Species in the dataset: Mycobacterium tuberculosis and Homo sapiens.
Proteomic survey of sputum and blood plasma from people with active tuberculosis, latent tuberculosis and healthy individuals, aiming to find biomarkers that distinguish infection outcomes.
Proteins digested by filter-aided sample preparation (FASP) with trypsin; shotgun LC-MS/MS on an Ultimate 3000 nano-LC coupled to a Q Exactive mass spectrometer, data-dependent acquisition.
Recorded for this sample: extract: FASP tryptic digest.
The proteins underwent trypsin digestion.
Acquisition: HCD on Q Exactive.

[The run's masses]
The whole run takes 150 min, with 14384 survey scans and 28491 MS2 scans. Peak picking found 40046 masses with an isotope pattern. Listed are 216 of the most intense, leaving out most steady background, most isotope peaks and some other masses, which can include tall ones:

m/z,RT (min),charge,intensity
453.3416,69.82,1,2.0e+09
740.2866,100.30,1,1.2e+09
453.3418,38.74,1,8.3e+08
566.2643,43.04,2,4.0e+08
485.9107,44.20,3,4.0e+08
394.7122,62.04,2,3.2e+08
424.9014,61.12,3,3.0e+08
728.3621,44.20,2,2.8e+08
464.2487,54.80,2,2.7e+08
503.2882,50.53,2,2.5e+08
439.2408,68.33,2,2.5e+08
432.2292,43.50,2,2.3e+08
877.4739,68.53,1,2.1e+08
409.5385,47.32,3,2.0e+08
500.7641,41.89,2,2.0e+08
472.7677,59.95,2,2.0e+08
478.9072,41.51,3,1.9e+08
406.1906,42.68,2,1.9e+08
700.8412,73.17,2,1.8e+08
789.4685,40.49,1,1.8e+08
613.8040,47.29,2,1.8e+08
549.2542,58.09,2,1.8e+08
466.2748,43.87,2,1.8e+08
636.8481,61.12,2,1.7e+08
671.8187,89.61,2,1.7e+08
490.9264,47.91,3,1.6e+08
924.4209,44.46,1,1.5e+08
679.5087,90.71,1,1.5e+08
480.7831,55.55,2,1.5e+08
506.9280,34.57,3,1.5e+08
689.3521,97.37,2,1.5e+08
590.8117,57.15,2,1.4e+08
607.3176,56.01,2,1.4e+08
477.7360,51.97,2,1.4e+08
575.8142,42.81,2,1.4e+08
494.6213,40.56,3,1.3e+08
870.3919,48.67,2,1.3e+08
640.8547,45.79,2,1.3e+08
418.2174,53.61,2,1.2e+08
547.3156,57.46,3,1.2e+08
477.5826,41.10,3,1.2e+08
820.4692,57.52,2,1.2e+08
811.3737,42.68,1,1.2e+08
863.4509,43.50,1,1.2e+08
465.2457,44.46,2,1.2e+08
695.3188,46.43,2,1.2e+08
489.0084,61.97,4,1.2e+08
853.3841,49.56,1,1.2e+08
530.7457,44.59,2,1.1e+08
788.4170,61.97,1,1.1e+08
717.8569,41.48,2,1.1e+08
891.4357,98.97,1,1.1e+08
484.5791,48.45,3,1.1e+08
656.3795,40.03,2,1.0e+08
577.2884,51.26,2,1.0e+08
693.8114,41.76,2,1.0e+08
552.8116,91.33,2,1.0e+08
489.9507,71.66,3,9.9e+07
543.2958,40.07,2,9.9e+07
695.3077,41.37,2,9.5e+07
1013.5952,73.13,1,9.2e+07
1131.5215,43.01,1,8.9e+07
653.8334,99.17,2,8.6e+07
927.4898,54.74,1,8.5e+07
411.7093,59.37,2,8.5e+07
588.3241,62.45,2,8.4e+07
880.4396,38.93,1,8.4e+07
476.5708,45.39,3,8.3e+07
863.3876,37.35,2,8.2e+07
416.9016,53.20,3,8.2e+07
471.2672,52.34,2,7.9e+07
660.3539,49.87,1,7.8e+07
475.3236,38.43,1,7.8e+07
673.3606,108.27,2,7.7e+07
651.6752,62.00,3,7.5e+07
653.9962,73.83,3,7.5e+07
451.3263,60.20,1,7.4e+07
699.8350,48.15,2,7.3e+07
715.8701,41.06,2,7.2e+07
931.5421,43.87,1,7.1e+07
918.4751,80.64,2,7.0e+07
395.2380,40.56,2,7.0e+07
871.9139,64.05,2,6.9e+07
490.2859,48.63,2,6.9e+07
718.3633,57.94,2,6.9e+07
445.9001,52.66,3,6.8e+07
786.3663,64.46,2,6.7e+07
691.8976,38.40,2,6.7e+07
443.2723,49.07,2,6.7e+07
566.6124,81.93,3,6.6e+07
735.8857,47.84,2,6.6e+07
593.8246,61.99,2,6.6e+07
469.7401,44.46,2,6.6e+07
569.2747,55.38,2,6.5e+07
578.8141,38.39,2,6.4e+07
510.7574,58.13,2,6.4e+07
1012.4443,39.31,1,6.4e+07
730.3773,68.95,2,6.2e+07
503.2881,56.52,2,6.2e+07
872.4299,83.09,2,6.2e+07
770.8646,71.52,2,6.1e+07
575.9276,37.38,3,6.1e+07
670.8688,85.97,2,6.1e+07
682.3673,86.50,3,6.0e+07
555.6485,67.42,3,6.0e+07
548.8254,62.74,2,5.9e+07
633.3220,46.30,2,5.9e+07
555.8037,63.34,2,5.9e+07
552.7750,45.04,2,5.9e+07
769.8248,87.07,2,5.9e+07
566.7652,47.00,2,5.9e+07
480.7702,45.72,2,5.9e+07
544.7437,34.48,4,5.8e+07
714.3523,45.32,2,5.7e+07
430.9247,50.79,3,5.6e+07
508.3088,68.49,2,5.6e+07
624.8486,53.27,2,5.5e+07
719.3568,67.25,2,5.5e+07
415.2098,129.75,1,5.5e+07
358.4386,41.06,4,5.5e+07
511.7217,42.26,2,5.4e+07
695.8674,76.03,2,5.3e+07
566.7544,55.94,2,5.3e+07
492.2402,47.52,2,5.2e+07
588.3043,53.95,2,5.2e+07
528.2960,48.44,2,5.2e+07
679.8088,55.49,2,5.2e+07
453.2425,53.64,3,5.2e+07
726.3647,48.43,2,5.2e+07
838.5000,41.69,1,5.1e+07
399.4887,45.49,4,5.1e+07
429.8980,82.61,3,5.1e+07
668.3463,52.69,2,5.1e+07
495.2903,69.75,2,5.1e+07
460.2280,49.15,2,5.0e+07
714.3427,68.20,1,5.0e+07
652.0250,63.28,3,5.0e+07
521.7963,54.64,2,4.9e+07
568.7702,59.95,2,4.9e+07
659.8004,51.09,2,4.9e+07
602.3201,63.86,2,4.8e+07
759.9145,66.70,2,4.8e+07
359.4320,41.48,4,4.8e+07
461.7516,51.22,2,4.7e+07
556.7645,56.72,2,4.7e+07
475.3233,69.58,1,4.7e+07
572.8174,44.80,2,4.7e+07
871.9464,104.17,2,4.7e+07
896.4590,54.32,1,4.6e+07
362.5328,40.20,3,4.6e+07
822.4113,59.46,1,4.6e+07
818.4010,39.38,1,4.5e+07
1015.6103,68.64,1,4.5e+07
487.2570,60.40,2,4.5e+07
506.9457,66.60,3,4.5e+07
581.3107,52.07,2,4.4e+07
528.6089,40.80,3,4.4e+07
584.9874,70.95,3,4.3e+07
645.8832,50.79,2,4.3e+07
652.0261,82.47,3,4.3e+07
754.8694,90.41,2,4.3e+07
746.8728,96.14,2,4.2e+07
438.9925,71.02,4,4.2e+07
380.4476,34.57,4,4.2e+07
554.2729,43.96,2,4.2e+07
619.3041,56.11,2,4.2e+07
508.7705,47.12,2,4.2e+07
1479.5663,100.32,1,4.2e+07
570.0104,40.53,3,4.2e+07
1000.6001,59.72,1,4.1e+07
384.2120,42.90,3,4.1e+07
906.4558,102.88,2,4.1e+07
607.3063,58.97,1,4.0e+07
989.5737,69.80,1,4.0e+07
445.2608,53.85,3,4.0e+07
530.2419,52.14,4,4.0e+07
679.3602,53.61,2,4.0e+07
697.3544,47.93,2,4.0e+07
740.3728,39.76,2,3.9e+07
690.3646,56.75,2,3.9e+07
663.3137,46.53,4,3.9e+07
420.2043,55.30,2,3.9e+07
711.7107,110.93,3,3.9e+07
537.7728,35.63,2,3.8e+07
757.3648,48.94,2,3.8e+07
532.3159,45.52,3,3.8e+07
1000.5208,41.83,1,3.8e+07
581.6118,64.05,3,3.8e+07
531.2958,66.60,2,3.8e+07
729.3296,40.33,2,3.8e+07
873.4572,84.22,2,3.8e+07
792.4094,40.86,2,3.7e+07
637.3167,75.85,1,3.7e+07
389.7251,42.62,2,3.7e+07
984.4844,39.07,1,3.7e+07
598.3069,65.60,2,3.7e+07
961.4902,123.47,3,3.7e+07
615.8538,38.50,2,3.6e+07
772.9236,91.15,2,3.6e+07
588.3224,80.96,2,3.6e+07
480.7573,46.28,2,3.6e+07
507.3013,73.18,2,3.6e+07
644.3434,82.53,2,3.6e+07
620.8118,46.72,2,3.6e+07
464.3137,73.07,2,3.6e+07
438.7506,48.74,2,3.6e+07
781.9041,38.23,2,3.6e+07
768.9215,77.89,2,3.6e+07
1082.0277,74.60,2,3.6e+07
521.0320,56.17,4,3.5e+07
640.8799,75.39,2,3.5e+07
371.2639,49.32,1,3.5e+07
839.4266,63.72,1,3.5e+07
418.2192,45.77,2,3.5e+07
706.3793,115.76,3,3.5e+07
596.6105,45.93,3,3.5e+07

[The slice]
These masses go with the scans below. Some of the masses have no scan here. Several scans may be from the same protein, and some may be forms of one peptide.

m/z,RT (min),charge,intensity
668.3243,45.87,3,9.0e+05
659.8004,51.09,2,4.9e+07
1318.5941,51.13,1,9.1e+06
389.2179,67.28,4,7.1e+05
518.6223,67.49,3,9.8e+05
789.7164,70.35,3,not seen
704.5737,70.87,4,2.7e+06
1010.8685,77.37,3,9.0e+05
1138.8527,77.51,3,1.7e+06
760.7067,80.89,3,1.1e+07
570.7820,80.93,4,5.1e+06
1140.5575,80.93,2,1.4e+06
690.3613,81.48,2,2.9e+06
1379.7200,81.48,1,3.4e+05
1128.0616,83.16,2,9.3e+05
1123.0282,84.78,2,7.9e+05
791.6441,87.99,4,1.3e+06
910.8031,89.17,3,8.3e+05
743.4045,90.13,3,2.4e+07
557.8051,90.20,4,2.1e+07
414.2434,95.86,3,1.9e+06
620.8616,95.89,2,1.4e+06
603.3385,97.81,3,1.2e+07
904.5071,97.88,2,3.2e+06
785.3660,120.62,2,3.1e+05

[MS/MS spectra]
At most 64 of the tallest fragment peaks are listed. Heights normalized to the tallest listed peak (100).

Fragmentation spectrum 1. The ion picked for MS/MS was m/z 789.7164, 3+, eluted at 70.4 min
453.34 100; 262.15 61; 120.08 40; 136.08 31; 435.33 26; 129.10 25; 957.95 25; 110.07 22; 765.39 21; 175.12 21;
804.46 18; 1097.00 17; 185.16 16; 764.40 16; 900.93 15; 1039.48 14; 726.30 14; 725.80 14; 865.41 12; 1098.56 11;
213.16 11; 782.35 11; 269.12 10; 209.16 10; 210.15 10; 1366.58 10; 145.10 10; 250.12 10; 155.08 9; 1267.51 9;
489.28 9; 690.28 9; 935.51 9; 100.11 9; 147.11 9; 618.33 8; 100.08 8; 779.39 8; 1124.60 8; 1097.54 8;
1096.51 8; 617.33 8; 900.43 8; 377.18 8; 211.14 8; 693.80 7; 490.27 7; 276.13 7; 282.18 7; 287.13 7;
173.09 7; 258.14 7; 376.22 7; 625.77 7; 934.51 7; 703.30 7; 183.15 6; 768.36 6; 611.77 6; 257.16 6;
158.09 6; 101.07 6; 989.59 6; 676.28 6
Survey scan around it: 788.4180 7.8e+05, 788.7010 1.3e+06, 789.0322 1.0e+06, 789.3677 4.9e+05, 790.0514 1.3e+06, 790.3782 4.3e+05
Sequence: KGDTFSC[+71.0371]M[+15.9949]VGHEALPLAFTQK
How sure: 35%
Could also be: other (prob. 65%)
Fragment ions:
147.11	y1
262.15	y4²⁺
804.46	y7
625.77	b11²⁺
690.28	b12²⁺
725.80	b13²⁺
782.35	b14²⁺
129.10	y1-H2O
257.16	y2-H2O
258.14	y2-NH3
900.93	y16-H2O²⁺
282.18	int. ALP
101.07	imm(Q)
110.07	imm(H)
120.08	imm(F)
726.30	b13²⁺ iso1

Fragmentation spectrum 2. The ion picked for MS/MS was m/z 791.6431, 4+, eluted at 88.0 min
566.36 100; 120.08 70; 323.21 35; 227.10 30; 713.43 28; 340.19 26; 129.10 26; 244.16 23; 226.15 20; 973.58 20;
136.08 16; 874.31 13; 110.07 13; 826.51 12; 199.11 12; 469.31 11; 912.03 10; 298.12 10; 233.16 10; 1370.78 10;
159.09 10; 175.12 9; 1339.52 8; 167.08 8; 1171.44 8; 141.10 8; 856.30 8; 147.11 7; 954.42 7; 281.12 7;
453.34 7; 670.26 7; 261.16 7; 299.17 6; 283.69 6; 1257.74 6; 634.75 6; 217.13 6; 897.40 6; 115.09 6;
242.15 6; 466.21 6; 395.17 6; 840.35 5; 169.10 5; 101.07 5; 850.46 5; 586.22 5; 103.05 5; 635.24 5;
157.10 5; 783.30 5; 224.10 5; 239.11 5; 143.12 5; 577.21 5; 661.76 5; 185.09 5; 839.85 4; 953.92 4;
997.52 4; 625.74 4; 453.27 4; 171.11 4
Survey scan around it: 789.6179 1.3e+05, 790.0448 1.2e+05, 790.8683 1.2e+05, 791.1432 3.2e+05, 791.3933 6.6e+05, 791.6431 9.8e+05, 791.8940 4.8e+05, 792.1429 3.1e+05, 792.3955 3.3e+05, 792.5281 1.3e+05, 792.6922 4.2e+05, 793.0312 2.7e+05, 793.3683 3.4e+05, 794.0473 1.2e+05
Sequence: SCDKTHTCPPCPAPELLGGPSVFLFPPKPK
How sure: 90%
Could also be: none
Fragment ions:
147.11	y1
244.16	y2
469.31	y4
566.36	y5
283.69	y5²⁺
713.43	y6
826.51	y7
973.58	y8
1370.78	y13
912.03	y17²⁺
897.40	b17²⁺
954.42	b19²⁺
129.10	y1-H2O
226.15	y2-H2O
141.10	int. PA-CO
143.12	int. LG-CO
157.10	int. PS-CO
167.08	int. PS-H2O
169.10	int. PA
171.11	int. LG
185.09	int. PS
199.11	int. PE-CO
227.10	int. PE
233.16	int. FL-CO
239.11	int. TH
261.16	int. FL
298.12	int. CPP
323.21	int. PPK
340.19	int. PEL
395.17	int. PPCP
453.27	int. PELL
466.21	int. PPCPA
110.07	imm(H)
120.08	imm(F)

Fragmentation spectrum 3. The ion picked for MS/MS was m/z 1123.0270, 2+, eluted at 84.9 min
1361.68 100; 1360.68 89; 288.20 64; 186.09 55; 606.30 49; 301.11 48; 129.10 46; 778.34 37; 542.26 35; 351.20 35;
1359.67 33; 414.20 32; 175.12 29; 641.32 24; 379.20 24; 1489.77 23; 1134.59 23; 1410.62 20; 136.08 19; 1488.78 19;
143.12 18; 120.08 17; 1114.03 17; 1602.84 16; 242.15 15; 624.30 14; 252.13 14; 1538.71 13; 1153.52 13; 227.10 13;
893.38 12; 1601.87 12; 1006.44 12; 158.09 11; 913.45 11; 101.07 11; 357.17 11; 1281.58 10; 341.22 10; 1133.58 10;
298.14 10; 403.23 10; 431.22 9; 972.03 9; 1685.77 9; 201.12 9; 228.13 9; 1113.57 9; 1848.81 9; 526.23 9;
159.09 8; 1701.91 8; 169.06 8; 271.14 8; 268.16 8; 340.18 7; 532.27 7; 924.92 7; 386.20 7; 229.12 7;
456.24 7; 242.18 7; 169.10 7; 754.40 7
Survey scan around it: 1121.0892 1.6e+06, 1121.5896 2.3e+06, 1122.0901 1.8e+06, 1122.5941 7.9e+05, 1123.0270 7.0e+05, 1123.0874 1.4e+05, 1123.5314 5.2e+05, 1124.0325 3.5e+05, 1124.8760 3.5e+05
Sequence: EPAVYFKEQFLDGDGWTSR
How sure: 99%
Could also be: none
Fragment ions:
175.12	y1
606.30	y5
778.34	y7
893.38	y8
1006.44	y9
1153.52	y10
1281.58	y11
1410.62	y12
1538.71	y13
1685.77	y14
924.92	y15²⁺
227.10	b2
298.14	b3
158.09	y1-NH3
379.20	b4-H2O
542.26	b5-H2O
1114.03	prec-H2O²⁺
268.16	int. PAV
386.20	int. KEQ
431.22	int. PAVY
101.07	imm(Q)
120.08	imm(F)
136.08	imm(Y)
159.09	imm(W)

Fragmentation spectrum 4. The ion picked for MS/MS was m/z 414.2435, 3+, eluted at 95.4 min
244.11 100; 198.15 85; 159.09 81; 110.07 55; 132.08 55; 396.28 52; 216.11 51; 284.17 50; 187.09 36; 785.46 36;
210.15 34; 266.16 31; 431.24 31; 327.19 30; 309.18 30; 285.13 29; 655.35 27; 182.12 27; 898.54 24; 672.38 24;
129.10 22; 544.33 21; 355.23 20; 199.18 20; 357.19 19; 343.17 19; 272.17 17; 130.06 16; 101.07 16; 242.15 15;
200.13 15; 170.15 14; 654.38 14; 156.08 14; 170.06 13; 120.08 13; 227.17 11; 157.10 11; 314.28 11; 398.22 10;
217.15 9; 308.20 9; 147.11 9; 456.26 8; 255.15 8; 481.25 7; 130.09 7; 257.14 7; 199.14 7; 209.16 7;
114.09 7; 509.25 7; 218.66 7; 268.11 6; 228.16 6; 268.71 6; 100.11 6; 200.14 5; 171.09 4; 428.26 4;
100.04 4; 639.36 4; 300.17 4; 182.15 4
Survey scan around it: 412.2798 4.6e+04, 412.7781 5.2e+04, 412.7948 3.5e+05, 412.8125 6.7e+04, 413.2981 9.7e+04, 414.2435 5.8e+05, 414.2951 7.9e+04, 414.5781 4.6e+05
Sequence: VGWLIQLFHK
How sure: 99%
Could also be: none
Fragment ions:
147.11	y1
284.17	y2
431.24	y3
544.33	y4
672.38	y5
785.46	y6
898.54	y7
157.10	b2
343.17	b3
456.26	b4
130.09	y1-NH3
266.16	y2-H2O
655.35	y5-NH3
129.10	a2
428.26	a4
355.23	int. LIQ
357.19	int. GWL
398.22	int. LFH
101.07	imm(Q)
110.07	imm(H)
120.08	imm(F)
159.09	imm(W)

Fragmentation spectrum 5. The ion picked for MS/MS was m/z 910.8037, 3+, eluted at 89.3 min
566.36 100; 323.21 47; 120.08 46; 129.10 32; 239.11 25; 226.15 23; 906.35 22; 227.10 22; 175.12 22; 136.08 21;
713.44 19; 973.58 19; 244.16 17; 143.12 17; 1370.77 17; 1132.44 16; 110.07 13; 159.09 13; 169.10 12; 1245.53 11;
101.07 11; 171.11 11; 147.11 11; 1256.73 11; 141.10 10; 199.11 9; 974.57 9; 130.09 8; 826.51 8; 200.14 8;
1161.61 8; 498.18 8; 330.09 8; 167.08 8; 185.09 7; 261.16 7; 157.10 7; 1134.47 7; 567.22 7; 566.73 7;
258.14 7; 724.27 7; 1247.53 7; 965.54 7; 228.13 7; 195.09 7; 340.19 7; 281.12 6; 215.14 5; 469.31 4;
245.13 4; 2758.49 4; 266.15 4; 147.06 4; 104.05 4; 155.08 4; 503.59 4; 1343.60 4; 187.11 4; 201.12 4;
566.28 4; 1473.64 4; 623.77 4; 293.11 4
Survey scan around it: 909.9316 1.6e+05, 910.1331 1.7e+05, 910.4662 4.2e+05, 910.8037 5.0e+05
Relative to scan 2, this peptide measures about 433.15 Da lighter. Shared peaks include that scan's y1, y2, y4, y5, y7, y8 and y13.
Sequence: THTCPPCPAPELLGGPSVFLFPPKPK
How sure: 90%
Could also be: none
Fragment ions:
147.11	y1
244.16	y2
469.31	y4
566.36	y5
826.51	y7
973.58	y8
1256.73	y11
1370.77	y13
239.11	b2
1134.47	b11
129.10	y1-H2O
130.09	y1-NH3
226.15	y2-H2O
228.13	int. LGG
266.15	int. PAP
323.21	int. PPK
110.07	imm(H)
120.08	imm(F)

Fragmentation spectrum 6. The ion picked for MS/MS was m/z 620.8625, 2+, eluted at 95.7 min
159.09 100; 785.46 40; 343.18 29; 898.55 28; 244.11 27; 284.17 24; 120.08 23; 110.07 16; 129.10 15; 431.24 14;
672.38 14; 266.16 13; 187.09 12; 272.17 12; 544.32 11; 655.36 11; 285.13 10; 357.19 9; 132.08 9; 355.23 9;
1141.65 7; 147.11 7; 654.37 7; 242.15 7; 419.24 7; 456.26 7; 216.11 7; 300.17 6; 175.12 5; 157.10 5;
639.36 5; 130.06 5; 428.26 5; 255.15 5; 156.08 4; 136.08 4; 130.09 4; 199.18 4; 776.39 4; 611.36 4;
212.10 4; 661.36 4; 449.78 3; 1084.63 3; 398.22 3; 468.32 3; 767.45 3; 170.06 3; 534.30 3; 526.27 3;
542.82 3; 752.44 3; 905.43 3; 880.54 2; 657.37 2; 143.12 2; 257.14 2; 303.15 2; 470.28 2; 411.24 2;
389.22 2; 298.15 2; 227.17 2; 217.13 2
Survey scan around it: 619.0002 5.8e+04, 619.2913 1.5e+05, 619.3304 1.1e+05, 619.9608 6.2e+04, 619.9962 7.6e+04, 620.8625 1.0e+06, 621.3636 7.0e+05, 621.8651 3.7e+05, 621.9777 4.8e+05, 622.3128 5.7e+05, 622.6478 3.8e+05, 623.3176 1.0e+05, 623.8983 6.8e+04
The same neutral mass as scan 4, in a different charge state and at about the same time. Recurring here: scan 4's b4, y1, y2, y3, y4, y5, y6 and y7.
Sequence: VGWLIQLFHK
How sure: 99%
Could also be: none
Fragment ions:
147.11	y1
284.17	y2
431.24	y3
544.32	y4
672.38	y5
785.46	y6
898.55	y7
449.78	y7²⁺
1084.63	y8
542.82	y8²⁺
1141.65	y9
157.10	b2
343.18	b3
456.26	b4
130.09	y1-NH3
266.16	y2-H2O
655.36	y5-NH3
534.30	y8-NH3²⁺
129.10	a2
428.26	a4
199.18	int. LI-CO
216.11	int. GW-CO
227.17	int. LI
242.15	int. IQ
244.11	int. GW
257.14	int. FH-CO
272.17	int. WL-CO
285.13	int. FH
300.17	int. WL
355.23	int. LIQ
357.19	int. GWL
389.22	int. QLF
398.22	int. LFH
468.32	int. LIQL
470.28	int. GWLI
110.07	imm(H)
120.08	imm(F)
159.09	imm(W)

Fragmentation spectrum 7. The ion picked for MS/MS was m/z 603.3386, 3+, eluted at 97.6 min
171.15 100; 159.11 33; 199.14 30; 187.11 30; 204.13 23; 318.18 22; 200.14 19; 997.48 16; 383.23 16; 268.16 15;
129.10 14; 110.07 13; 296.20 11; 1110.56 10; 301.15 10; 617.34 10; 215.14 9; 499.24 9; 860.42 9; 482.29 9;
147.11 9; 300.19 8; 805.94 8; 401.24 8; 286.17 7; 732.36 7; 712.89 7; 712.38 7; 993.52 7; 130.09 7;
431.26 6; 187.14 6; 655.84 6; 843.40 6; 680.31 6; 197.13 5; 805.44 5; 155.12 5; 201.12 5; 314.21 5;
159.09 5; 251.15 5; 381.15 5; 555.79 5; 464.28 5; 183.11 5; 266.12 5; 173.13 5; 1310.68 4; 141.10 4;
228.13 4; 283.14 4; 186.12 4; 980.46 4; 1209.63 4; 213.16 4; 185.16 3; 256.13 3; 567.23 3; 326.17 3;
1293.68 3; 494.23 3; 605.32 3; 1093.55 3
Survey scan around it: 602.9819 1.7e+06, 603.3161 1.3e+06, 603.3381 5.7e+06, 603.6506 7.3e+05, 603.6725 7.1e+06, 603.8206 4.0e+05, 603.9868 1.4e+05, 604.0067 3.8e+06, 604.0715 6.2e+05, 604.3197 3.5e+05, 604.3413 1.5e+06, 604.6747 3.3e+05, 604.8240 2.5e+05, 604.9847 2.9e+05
Sequence: VVSVLTVLHQDWLNGK
How sure: 99%
Could also be: none
Fragment ions:
147.11	y1
204.13	y2
318.18	y3
431.26	y4
617.34	y5
732.36	y6
860.42	y7
997.48	y8
499.24	y8²⁺
1110.56	y9
555.79	y9²⁺
1209.63	y10
605.32	y10²⁺
1310.68	y11
655.84	y11²⁺
712.38	y12²⁺
805.44	y14²⁺
199.14	b2
286.17	b3
129.10	y1-H2O
130.09	y1-NH3
186.12	y2-H2O
187.11	y2-NH3
301.15	y3-NH3
843.40	y7-NH3
980.46	y8-NH3
1093.55	y9-NH3
268.16	b3-H2O
171.15	a2
173.13	int. TV-CO
183.11	int. TV-H2O
185.16	int. VL-CO
187.14	int. LT-CO
197.13	int. LT-H2O
200.14	int. LN-CO
201.12	int. TV
213.16	int. VL
215.14	int. LT
228.13	int. LN
251.15	int. LH
266.12	int. HQ
296.20	int. VLT-H2O
300.19	int. SVL
314.21	int. VLT
381.15	int. HQD
401.24	int. SVLT
494.23	int. LHQD
567.23	int. HQDW
110.07	imm(H)
159.09	imm(W)
712.89	y12²⁺ iso1
805.94	y14²⁺ iso1

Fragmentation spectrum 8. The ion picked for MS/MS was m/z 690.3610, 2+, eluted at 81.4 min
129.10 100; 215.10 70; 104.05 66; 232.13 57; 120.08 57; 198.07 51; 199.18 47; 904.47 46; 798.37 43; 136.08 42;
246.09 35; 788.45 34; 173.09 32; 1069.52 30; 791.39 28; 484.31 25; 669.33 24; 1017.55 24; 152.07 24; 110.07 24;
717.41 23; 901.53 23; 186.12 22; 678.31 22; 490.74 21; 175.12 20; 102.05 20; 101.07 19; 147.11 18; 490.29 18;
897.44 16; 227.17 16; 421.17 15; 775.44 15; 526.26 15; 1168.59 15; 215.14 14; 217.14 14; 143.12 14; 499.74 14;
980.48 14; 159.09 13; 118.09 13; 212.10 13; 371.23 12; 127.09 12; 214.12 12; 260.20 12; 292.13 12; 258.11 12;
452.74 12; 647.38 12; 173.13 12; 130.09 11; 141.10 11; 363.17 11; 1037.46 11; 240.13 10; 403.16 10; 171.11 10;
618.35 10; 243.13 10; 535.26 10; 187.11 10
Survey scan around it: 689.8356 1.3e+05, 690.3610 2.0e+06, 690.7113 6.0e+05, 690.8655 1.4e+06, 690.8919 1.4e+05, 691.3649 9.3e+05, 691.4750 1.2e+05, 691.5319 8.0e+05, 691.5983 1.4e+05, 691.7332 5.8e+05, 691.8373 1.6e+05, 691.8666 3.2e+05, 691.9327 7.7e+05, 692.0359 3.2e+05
Sequence: LLKEYQELMNV
How sure: 99%
Could also be: none
Fragment ions:
118.09	y1
232.13	y2
363.17	y3
227.17	b2
484.31	b4
647.38	b5
775.44	b6
904.47	b7
452.74	b7²⁺
1017.55	b8
214.12	y2-H2O
215.10	y2-NH3
199.18	a2
101.07	imm(Q)
102.05	imm(E)
104.05	imm(M)
136.08	imm(Y)

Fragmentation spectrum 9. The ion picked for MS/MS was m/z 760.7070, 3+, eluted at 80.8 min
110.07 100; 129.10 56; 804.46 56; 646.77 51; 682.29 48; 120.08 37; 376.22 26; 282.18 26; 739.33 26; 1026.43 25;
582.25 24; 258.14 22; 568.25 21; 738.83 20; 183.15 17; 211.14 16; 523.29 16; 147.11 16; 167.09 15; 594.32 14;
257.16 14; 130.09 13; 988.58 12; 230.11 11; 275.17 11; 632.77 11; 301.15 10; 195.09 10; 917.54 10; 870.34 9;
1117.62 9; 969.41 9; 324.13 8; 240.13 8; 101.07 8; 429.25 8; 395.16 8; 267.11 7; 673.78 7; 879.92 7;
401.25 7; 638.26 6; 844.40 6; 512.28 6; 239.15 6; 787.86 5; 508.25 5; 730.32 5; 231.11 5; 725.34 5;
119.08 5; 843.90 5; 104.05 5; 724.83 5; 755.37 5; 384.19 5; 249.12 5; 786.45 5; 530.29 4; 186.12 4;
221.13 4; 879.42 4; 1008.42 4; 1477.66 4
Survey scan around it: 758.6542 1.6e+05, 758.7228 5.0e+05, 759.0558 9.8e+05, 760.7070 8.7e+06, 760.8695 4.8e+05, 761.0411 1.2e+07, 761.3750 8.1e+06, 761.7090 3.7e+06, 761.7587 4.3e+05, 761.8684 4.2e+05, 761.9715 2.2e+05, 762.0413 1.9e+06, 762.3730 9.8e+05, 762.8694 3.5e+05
Sequence: KGDTFSCMVGHEALPLAFTQK
How sure: 99%
Could also be: none
Fragment ions:
147.11	y1
275.17	y2
376.22	y3
523.29	y4
594.32	y5
804.46	y7
917.54	y8
988.58	y9
1117.62	y10
186.12	b2
301.15	b3
870.34	b8
969.41	b9
1026.43	b10
582.25	b11²⁺
646.77	b12²⁺
682.29	b13²⁺
738.83	b14²⁺
843.90	b16²⁺
879.42	b17²⁺
129.10	y1-H2O
130.09	y1-NH3
257.16	y2-H2O
258.14	y2-NH3
786.45	y7-H2O
384.19	b4-H2O
1008.42	b10-H2O
638.26	b12-NH3²⁺
673.78	b13-NH3²⁺
730.32	b14-NH3²⁺
167.09	int. GH-CO
183.15	int. LP-CO
195.09	int. GH
211.14	int. LP
221.13	int. TF-CO
230.11	int. TQ
231.11	int. MV
249.12	int. TF
267.11	int. HE
282.18	int. ALP
324.13	int. GHE
395.16	int. GHEA
429.25	int. PLAF
530.29	int. PLAFT
101.07	imm(Q)
104.05	imm(M)
110.07	imm(H)
120.08	imm(F)
739.33	b14²⁺ iso1
844.40	b16²⁺ iso1
879.92	b17²⁺ iso1

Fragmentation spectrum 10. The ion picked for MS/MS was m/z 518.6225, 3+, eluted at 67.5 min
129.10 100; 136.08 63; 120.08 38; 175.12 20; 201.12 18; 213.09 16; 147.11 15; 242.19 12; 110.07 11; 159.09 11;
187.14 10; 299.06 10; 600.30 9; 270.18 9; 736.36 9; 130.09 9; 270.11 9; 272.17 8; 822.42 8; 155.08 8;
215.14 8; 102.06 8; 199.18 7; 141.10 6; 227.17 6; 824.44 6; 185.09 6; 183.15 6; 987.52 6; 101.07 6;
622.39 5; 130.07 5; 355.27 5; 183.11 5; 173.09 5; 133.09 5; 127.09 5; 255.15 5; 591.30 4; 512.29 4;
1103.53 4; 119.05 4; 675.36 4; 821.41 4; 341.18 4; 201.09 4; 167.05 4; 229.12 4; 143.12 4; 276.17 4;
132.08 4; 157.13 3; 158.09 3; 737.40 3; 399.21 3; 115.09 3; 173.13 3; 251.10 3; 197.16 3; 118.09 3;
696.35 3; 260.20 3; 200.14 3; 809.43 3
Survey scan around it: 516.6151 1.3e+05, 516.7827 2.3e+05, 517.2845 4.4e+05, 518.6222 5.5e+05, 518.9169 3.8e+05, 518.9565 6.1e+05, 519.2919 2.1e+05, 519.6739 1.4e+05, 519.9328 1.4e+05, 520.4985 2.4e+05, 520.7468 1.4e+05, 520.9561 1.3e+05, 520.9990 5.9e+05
Sequence: IKIPDYSDSFKIK
How sure: 99%
Could also be: none
Fragment ions:
147.11	y1
260.20	y2
622.39	y5
987.52	y8
600.30	y10²⁺
242.19	b2
355.27	b3
129.10	y1-H2O
130.09	y1-NH3
120.08	imm(F)
136.08	imm(Y)

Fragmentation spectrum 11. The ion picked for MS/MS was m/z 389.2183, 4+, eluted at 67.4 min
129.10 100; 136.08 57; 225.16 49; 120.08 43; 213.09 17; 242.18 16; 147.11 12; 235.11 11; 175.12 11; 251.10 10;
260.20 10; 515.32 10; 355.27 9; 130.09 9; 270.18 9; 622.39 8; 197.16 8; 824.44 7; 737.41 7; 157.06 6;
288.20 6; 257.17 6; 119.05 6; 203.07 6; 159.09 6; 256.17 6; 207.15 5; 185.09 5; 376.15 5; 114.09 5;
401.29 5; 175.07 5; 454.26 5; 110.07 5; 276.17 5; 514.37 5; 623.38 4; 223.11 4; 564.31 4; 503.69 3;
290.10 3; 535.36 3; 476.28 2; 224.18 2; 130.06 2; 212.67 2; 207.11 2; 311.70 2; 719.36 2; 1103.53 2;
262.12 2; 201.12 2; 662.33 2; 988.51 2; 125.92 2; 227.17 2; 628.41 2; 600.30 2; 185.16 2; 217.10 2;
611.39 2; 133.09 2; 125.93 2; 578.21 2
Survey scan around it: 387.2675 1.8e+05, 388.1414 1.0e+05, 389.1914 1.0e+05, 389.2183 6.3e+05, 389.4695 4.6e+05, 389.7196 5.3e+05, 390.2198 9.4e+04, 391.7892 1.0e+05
Same neutral mass as scan 10, in a different charge state and at about the same time. The peaks in common include scan 10's b2, b3, y1, y2, y5 and y10²⁺.
Sequence: IKIPDYSDSFKIK
How sure: 99%
Could also be: none
Fragment ions:
147.11	y1
260.20	y2
535.36	y4
622.39	y5
311.70	y5²⁺
737.41	y6
824.44	y7
600.30	y10²⁺
242.18	b2
355.27	b3
129.10	y1-H2O
130.09	y1-NH3
224.18	b2-H2O
225.16	b2-NH3
175.07	int. SD-CO
185.09	int. PD-CO
203.07	int. SD
207.11	int. SF-CO
213.09	int. PD
217.10	int. SF-H2O
223.11	int. YS-CO
235.11	int. SF
251.10	int. YS
276.17	int. FK
290.10	int. SDS
376.15	int. PDY
454.26	int. KIPD
476.28	int. SFKI
120.08	imm(F)
136.08	imm(Y)

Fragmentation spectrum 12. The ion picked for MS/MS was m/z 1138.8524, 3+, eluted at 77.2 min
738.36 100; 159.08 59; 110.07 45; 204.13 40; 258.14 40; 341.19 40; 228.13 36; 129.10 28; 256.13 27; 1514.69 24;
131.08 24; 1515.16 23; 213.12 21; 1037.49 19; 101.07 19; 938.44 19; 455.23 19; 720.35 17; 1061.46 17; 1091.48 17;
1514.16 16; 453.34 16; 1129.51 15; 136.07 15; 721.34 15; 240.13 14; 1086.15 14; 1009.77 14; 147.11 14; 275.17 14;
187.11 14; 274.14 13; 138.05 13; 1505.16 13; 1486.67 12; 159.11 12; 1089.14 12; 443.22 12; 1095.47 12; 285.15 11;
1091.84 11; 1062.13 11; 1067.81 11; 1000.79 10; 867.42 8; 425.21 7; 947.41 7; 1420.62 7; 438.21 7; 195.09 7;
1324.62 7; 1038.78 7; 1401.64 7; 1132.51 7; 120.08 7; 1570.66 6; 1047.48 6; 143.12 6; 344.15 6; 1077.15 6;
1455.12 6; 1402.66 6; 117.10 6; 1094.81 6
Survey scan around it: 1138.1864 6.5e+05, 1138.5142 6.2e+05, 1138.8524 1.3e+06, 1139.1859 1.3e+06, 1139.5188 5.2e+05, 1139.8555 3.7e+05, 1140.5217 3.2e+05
Sequence: SAVQGPPERDLC[+71.0371]GCYSVSSVLPGCAEPWNHGK
How sure: 35%
Could also be: other (prob. 65%)
Fragment ions:
147.11	y1
204.13	y2
341.19	y3
455.23	y4
738.36	y6
867.42	y7
938.44	y8
1486.67	y27²⁺
1515.16	y28²⁺
159.08	b2
258.14	b3
443.22	b5
1037.49	b10
1324.62	b12
129.10	y1-H2O
187.11	y2-NH3
438.21	y4-NH3
721.34	y6-NH3
240.13	b3-H2O
425.21	b5-H2O
131.08	a2
195.09	int. HG
228.13	int. VQ
256.13	int. SVS-H2O
274.14	int. SVS
285.15	int. VQG
101.07	imm(Q)
110.07	imm(H)
136.07	imm(Y)

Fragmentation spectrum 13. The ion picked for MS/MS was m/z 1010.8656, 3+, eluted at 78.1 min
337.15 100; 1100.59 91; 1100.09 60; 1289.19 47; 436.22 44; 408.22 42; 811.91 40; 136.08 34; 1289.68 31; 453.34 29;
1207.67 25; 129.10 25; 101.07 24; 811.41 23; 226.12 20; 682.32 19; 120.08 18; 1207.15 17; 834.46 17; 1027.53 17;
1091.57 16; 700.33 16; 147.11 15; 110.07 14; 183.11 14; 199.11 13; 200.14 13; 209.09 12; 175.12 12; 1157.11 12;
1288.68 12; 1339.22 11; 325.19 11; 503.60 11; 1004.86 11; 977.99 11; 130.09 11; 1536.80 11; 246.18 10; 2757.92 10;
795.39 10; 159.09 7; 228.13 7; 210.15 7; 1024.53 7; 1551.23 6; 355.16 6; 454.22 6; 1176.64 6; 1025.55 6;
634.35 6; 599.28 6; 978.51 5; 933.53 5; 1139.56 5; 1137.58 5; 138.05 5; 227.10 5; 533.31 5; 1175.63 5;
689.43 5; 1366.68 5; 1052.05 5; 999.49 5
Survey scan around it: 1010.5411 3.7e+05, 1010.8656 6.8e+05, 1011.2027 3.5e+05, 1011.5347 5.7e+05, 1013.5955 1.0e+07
Sequence: no reliable match

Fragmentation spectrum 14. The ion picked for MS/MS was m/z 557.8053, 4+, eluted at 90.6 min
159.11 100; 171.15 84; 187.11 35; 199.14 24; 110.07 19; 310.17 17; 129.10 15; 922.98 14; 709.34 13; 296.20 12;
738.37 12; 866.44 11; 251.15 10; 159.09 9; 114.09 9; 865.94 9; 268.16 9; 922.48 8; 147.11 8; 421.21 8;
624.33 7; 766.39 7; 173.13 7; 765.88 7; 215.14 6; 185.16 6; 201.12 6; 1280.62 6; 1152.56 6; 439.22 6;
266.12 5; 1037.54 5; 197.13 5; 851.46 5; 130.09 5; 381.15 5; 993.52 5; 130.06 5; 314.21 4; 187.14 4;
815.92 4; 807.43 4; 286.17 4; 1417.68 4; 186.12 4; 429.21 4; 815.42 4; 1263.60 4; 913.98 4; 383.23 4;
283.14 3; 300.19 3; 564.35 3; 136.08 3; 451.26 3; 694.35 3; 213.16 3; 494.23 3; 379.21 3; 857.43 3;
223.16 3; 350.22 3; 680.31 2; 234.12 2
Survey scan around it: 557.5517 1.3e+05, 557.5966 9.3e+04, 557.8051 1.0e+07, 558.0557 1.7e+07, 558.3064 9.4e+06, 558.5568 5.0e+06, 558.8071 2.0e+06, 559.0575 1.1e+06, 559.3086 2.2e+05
Against scan 7, the neutral mass is about 420.20 Da heavier. Recurring here: that scan's b2, b3 and y1. Moved by the same mass: that scan's y2 to 624.33 (y5 here), y3 to 738.37 (y6 here), y4 to 851.46 (y7 here), y5 to 1037.54 (y8 here), y6 to 1152.56 (y9 here).
Sequence: VVSVLTVLHQDWLNGKEYK
How sure: 99%
Could also be: none
Fragment ions:
147.11	y1
310.17	y2
439.22	y3
624.33	y5
738.37	y6
851.46	y7
1037.54	y8
1152.56	y9
1280.62	y10
1417.68	y11
709.34	y11²⁺
765.88	y12²⁺
815.42	y13²⁺
865.94	y14²⁺
922.48	y15²⁺
199.14	b2
286.17	b3
129.10	y1-H2O
130.09	y1-NH3
421.21	y3-H2O
1263.60	y10-NH3
857.43	y14-NH3²⁺
913.98	y15-NH3²⁺
268.16	b3-H2O
171.15	a2
159.11	int. VS-CO
173.13	int. TV-CO
185.16	int. VL-CO
186.12	int. GK
187.11	int. VS
187.14	int. LT-CO
197.13	int. LT-H2O
201.12	int. TV
213.16	int. VL
215.14	int. LT
223.16	int. LH-CO
251.15	int. LH
266.12	int. HQ
296.20	int. VLT-H2O
300.19	int. SVL
314.21	int. VLT
350.22	int. VLH
379.21	int. LHQ
381.15	int. HQD
429.21	int. NGKE
451.26	int. TVLH
494.23	int. LHQD
110.07	imm(H)
136.08	imm(Y)
159.09	imm(W)
766.39	y12²⁺ iso1
815.92	y13²⁺ iso1
866.44	y14²⁺ iso1
922.98	y15²⁺ iso1

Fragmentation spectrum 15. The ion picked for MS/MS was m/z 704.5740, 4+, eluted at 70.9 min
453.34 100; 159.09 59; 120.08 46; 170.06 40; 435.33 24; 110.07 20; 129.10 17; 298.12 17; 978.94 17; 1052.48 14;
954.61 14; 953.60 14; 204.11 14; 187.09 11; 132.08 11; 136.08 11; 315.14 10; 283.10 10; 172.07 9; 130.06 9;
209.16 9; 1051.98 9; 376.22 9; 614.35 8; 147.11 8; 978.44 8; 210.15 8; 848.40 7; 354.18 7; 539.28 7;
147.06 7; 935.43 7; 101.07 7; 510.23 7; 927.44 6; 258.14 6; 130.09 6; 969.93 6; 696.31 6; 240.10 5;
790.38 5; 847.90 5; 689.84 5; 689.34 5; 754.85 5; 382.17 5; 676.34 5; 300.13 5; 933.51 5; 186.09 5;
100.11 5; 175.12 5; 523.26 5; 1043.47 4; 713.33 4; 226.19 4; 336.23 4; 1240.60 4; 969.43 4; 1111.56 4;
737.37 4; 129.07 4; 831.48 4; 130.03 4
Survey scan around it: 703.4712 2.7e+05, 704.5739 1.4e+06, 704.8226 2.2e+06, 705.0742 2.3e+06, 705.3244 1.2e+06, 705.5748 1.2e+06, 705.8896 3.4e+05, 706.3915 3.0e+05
Sequence: WQQGNVFSC[+71.0371]SVMHEALHNHYTQK
How sure: 75%
Could also be: other (prob. 25%)
Fragment ions:
147.11	y1
376.22	y3
539.28	y4
676.34	y5
790.38	y6
927.44	y7
1111.56	y9
1240.60	y10
689.34	y11²⁺
754.85	y12²⁺
847.90	y14²⁺
978.44	y16²⁺
1051.98	y17²⁺
315.14	b2
713.33	b6
129.10	y1-H2O
130.09	y1-NH3
258.14	y2-NH3
969.43	y16-H2O²⁺
969.93	y16-NH3²⁺
1043.47	y17-NH3²⁺
298.12	b2-NH3
696.31	b6-NH3
300.13	int. QGN
101.07	imm(Q)
110.07	imm(H)
120.08	imm(F)
136.08	imm(Y)
159.09	imm(W)
689.84	y11²⁺ iso1
848.40	y14²⁺ iso1
978.94	y16²⁺ iso1
1052.48	y17²⁺ iso1

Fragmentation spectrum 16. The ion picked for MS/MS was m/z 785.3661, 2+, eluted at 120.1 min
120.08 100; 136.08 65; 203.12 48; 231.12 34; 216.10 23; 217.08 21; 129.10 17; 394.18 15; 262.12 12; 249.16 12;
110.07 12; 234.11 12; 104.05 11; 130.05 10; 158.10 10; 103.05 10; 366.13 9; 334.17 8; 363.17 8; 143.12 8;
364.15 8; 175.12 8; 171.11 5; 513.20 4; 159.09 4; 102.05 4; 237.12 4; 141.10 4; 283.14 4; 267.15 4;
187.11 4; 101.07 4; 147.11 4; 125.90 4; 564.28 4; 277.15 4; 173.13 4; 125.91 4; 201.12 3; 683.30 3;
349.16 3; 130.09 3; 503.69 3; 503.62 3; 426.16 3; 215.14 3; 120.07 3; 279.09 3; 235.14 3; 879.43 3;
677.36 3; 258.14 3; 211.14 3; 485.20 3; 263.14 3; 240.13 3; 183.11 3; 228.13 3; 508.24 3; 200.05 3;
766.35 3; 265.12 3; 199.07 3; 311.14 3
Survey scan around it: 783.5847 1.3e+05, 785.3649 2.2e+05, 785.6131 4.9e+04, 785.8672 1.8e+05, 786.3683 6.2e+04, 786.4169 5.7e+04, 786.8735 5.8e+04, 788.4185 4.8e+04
Sequence: MVYLGLSDYFFNT
How sure: 99%
Could also be: none
Fragment ions:
120.07	y1
234.11	y2
231.12	b2
394.18	b3
564.28	b5
677.36	b6
879.43	b8
102.05	y1-H2O
216.10	y2-H2O
217.08	y2-NH3
363.17	y3-H2O
364.15	y3-NH3
203.12	a2
143.12	int. LG-CO
171.11	int. LG
173.13	int. LS-CO
183.11	int. LS-H2O
201.12	int. LS
235.14	int. VY-CO
240.13	int. GLS-H2O
249.16	int. YL-CO
258.14	int. GLS
262.12	int. FN
263.14	int. VY
277.15	int. YL
279.09	int. DY
283.14	int. YF-CO
311.14	int. YF
334.17	int. YLG
366.13	int. SDY
426.16	int. DYF
513.20	int. SDYF
104.05	imm(M)
120.08	imm(F)
136.08	imm(Y)

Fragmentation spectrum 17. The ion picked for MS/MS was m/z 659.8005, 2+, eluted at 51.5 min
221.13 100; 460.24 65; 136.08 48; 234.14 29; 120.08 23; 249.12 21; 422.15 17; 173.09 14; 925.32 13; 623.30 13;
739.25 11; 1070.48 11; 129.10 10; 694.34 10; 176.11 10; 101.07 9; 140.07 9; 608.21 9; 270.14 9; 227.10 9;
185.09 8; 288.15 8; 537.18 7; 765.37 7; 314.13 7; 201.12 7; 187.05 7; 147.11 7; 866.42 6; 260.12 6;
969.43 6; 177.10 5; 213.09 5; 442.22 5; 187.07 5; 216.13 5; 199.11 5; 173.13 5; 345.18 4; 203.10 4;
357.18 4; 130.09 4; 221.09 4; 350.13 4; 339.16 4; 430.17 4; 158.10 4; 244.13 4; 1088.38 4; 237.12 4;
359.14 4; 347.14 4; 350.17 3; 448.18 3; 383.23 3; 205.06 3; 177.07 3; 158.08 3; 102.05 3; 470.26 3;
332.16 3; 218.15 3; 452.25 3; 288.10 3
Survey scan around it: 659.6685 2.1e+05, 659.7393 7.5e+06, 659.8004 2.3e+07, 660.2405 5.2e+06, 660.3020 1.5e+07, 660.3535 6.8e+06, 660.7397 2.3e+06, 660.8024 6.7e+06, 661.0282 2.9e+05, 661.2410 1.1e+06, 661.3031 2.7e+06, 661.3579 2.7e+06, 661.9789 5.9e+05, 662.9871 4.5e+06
Sequence: TFTCTAAYPESK
How sure: 99%
Could also be: none
Fragment ions:
147.11	y1
234.14	y2
460.24	y4
623.30	y5
694.34	y6
765.37	y7
866.42	y8
969.43	y9
1070.48	y10
249.12	b2
350.17	b3
129.10	y1-H2O
130.09	y1-NH3
216.13	y2-H2O
345.18	y3-H2O
442.22	y4-H2O
339.16	y6-NH3²⁺
332.16	b3-H2O
221.13	a2
173.09	int. TA
177.07	int. TC-CO
187.05	int. TC-H2O
199.11	int. PE-CO
205.06	int. TC
227.10	int. PE
244.13	int. TAA
314.13	int. PES
347.14	int. CTAA
102.05	imm(E)
120.08	imm(F)
136.08	imm(Y)

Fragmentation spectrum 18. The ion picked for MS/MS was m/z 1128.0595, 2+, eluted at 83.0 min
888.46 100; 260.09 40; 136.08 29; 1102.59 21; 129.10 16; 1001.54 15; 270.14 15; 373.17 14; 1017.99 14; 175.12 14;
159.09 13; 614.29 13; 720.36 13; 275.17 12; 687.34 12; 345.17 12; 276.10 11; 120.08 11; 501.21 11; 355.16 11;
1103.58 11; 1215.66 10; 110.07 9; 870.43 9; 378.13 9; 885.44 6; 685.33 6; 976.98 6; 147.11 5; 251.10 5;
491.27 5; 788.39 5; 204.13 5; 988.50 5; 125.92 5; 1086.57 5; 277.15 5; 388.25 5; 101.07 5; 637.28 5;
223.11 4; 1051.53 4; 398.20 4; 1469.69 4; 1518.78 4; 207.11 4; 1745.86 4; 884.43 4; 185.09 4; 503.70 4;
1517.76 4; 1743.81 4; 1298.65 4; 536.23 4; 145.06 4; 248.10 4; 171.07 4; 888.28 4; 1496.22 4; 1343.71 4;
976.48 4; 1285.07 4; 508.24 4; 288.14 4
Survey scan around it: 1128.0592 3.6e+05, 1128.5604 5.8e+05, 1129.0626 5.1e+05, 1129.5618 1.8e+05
Sequence: SGDLYTTSSQLTLPATQCLAGK
How sure: 99%
Could also be: none
Fragment ions:
147.11	y1
204.13	y2
275.17	y3
388.25	y4
491.27	y5
888.46	y9
1001.54	y10
1102.59	y11
1215.66	y12
1343.71	y13
145.06	b2
260.09	b3
373.17	b4
536.23	b5
637.28	b6
129.10	y1-H2O
355.16	b4-H2O
1517.76	b15-H2O
345.17	a4
508.24	a5
270.14	int. PAT
277.15	int. LY
288.14	int. CLA
398.20	int. PATQ
501.21	int. PATQC
614.29	int. PATQCL
101.07	imm(Q)
136.08	imm(Y)

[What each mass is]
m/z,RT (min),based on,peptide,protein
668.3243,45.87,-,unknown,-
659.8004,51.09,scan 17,TFTCTAAYPESK,IGHA1
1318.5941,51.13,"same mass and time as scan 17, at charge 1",TFTCTAAYPESK,IGHA1
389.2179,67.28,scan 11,IKIPDYSDSFKIK,BPI
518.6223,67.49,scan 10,IKIPDYSDSFKIK,BPI
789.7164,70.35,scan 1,KGDTFSC[+71.0371]M[+15.9949]VGHEALPLAFTQK (only a guess),"IGHA1, if the peptide is right"
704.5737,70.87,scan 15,WQQGNVFSC[+71.0371]SVMHEALHNHYTQK (uncertain),"Immunoglobulin gamma-1 heavy chain (P0DOX5) (or a close relative), if the peptide is right"
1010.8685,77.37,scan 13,unknown,-
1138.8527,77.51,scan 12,SAVQGPPERDLC[+71.0371]GCYSVSSVLPGCAEPWNHGK (only a guess),"IGHA1, if the peptide is right"
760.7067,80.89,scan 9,KGDTFSCMVGHEALPLAFTQK,IGHA1
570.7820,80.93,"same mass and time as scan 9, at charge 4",KGDTFSCMVGHEALPLAFTQK,IGHA1
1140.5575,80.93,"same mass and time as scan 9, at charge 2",KGDTFSCMVGHEALPLAFTQK,IGHA1
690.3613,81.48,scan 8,LLKEYQELMNV,"KRT6A (or a close relative), a contaminant"
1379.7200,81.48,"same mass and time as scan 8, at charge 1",LLKEYQELMNV,"KRT6A (or a close relative), a contaminant"
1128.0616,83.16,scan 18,SGDLYTTSSQLTLPATQCLAGK,IGHA1
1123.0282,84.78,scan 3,EPAVYFKEQFLDGDGWTSR,CALR
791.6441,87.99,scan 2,SCDKTHTCPPCPAPELLGGPSVFLFPPKPK,Immunoglobulin gamma-1 heavy chain (P0DOX5) (or a close relative)
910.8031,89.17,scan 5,THTCPPCPAPELLGGPSVFLFPPKPK,Immunoglobulin gamma-1 heavy chain (P0DOX5) (or a close relative)
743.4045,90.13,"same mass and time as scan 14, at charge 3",VVSVLTVLHQDWLNGKEYK,Immunoglobulin gamma-1 heavy chain (P0DOX5) (or a close relative)
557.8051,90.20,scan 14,VVSVLTVLHQDWLNGKEYK,Immunoglobulin gamma-1 heavy chain (P0DOX5) (or a close relative)
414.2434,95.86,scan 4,VGWLIQLFHK,BPI
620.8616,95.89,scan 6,VGWLIQLFHK,BPI
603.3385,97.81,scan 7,VVSVLTVLHQDWLNGK,Immunoglobulin gamma-1 heavy chain (P0DOX5) (or a close relative)
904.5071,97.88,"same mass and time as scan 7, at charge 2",VVSVLTVLHQDWLNGK,Immunoglobulin gamma-1 heavy chain (P0DOX5) (or a close relative)
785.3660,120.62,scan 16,MVYLGLSDYFFNT,BPI

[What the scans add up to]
- Scans 2, 5, 7 and 14: 4 peptides of Immunoglobulin gamma-1 heavy chain (P0DOX5). These scans cover residues 221-250 and 304-322 of its 449 residues. Each could also come from a close relative. Scan 15 may belong here too.
- Scans 4, 6, 10, 11 and 16: 3 peptides of Bactericidal permeability-increasing protein (BPI, P17213). These scans cover residues 63-75, 182-191 and 284-296 of its 487 residues.
- Scans 9, 17 and 18: 3 peptides of Immunoglobulin heavy constant alpha 1 (IGHA1, P01876). These scans cover residues 60-81, 201-212 and 307-327 of its 398 residues. Scans 1 and 12 may belong here too.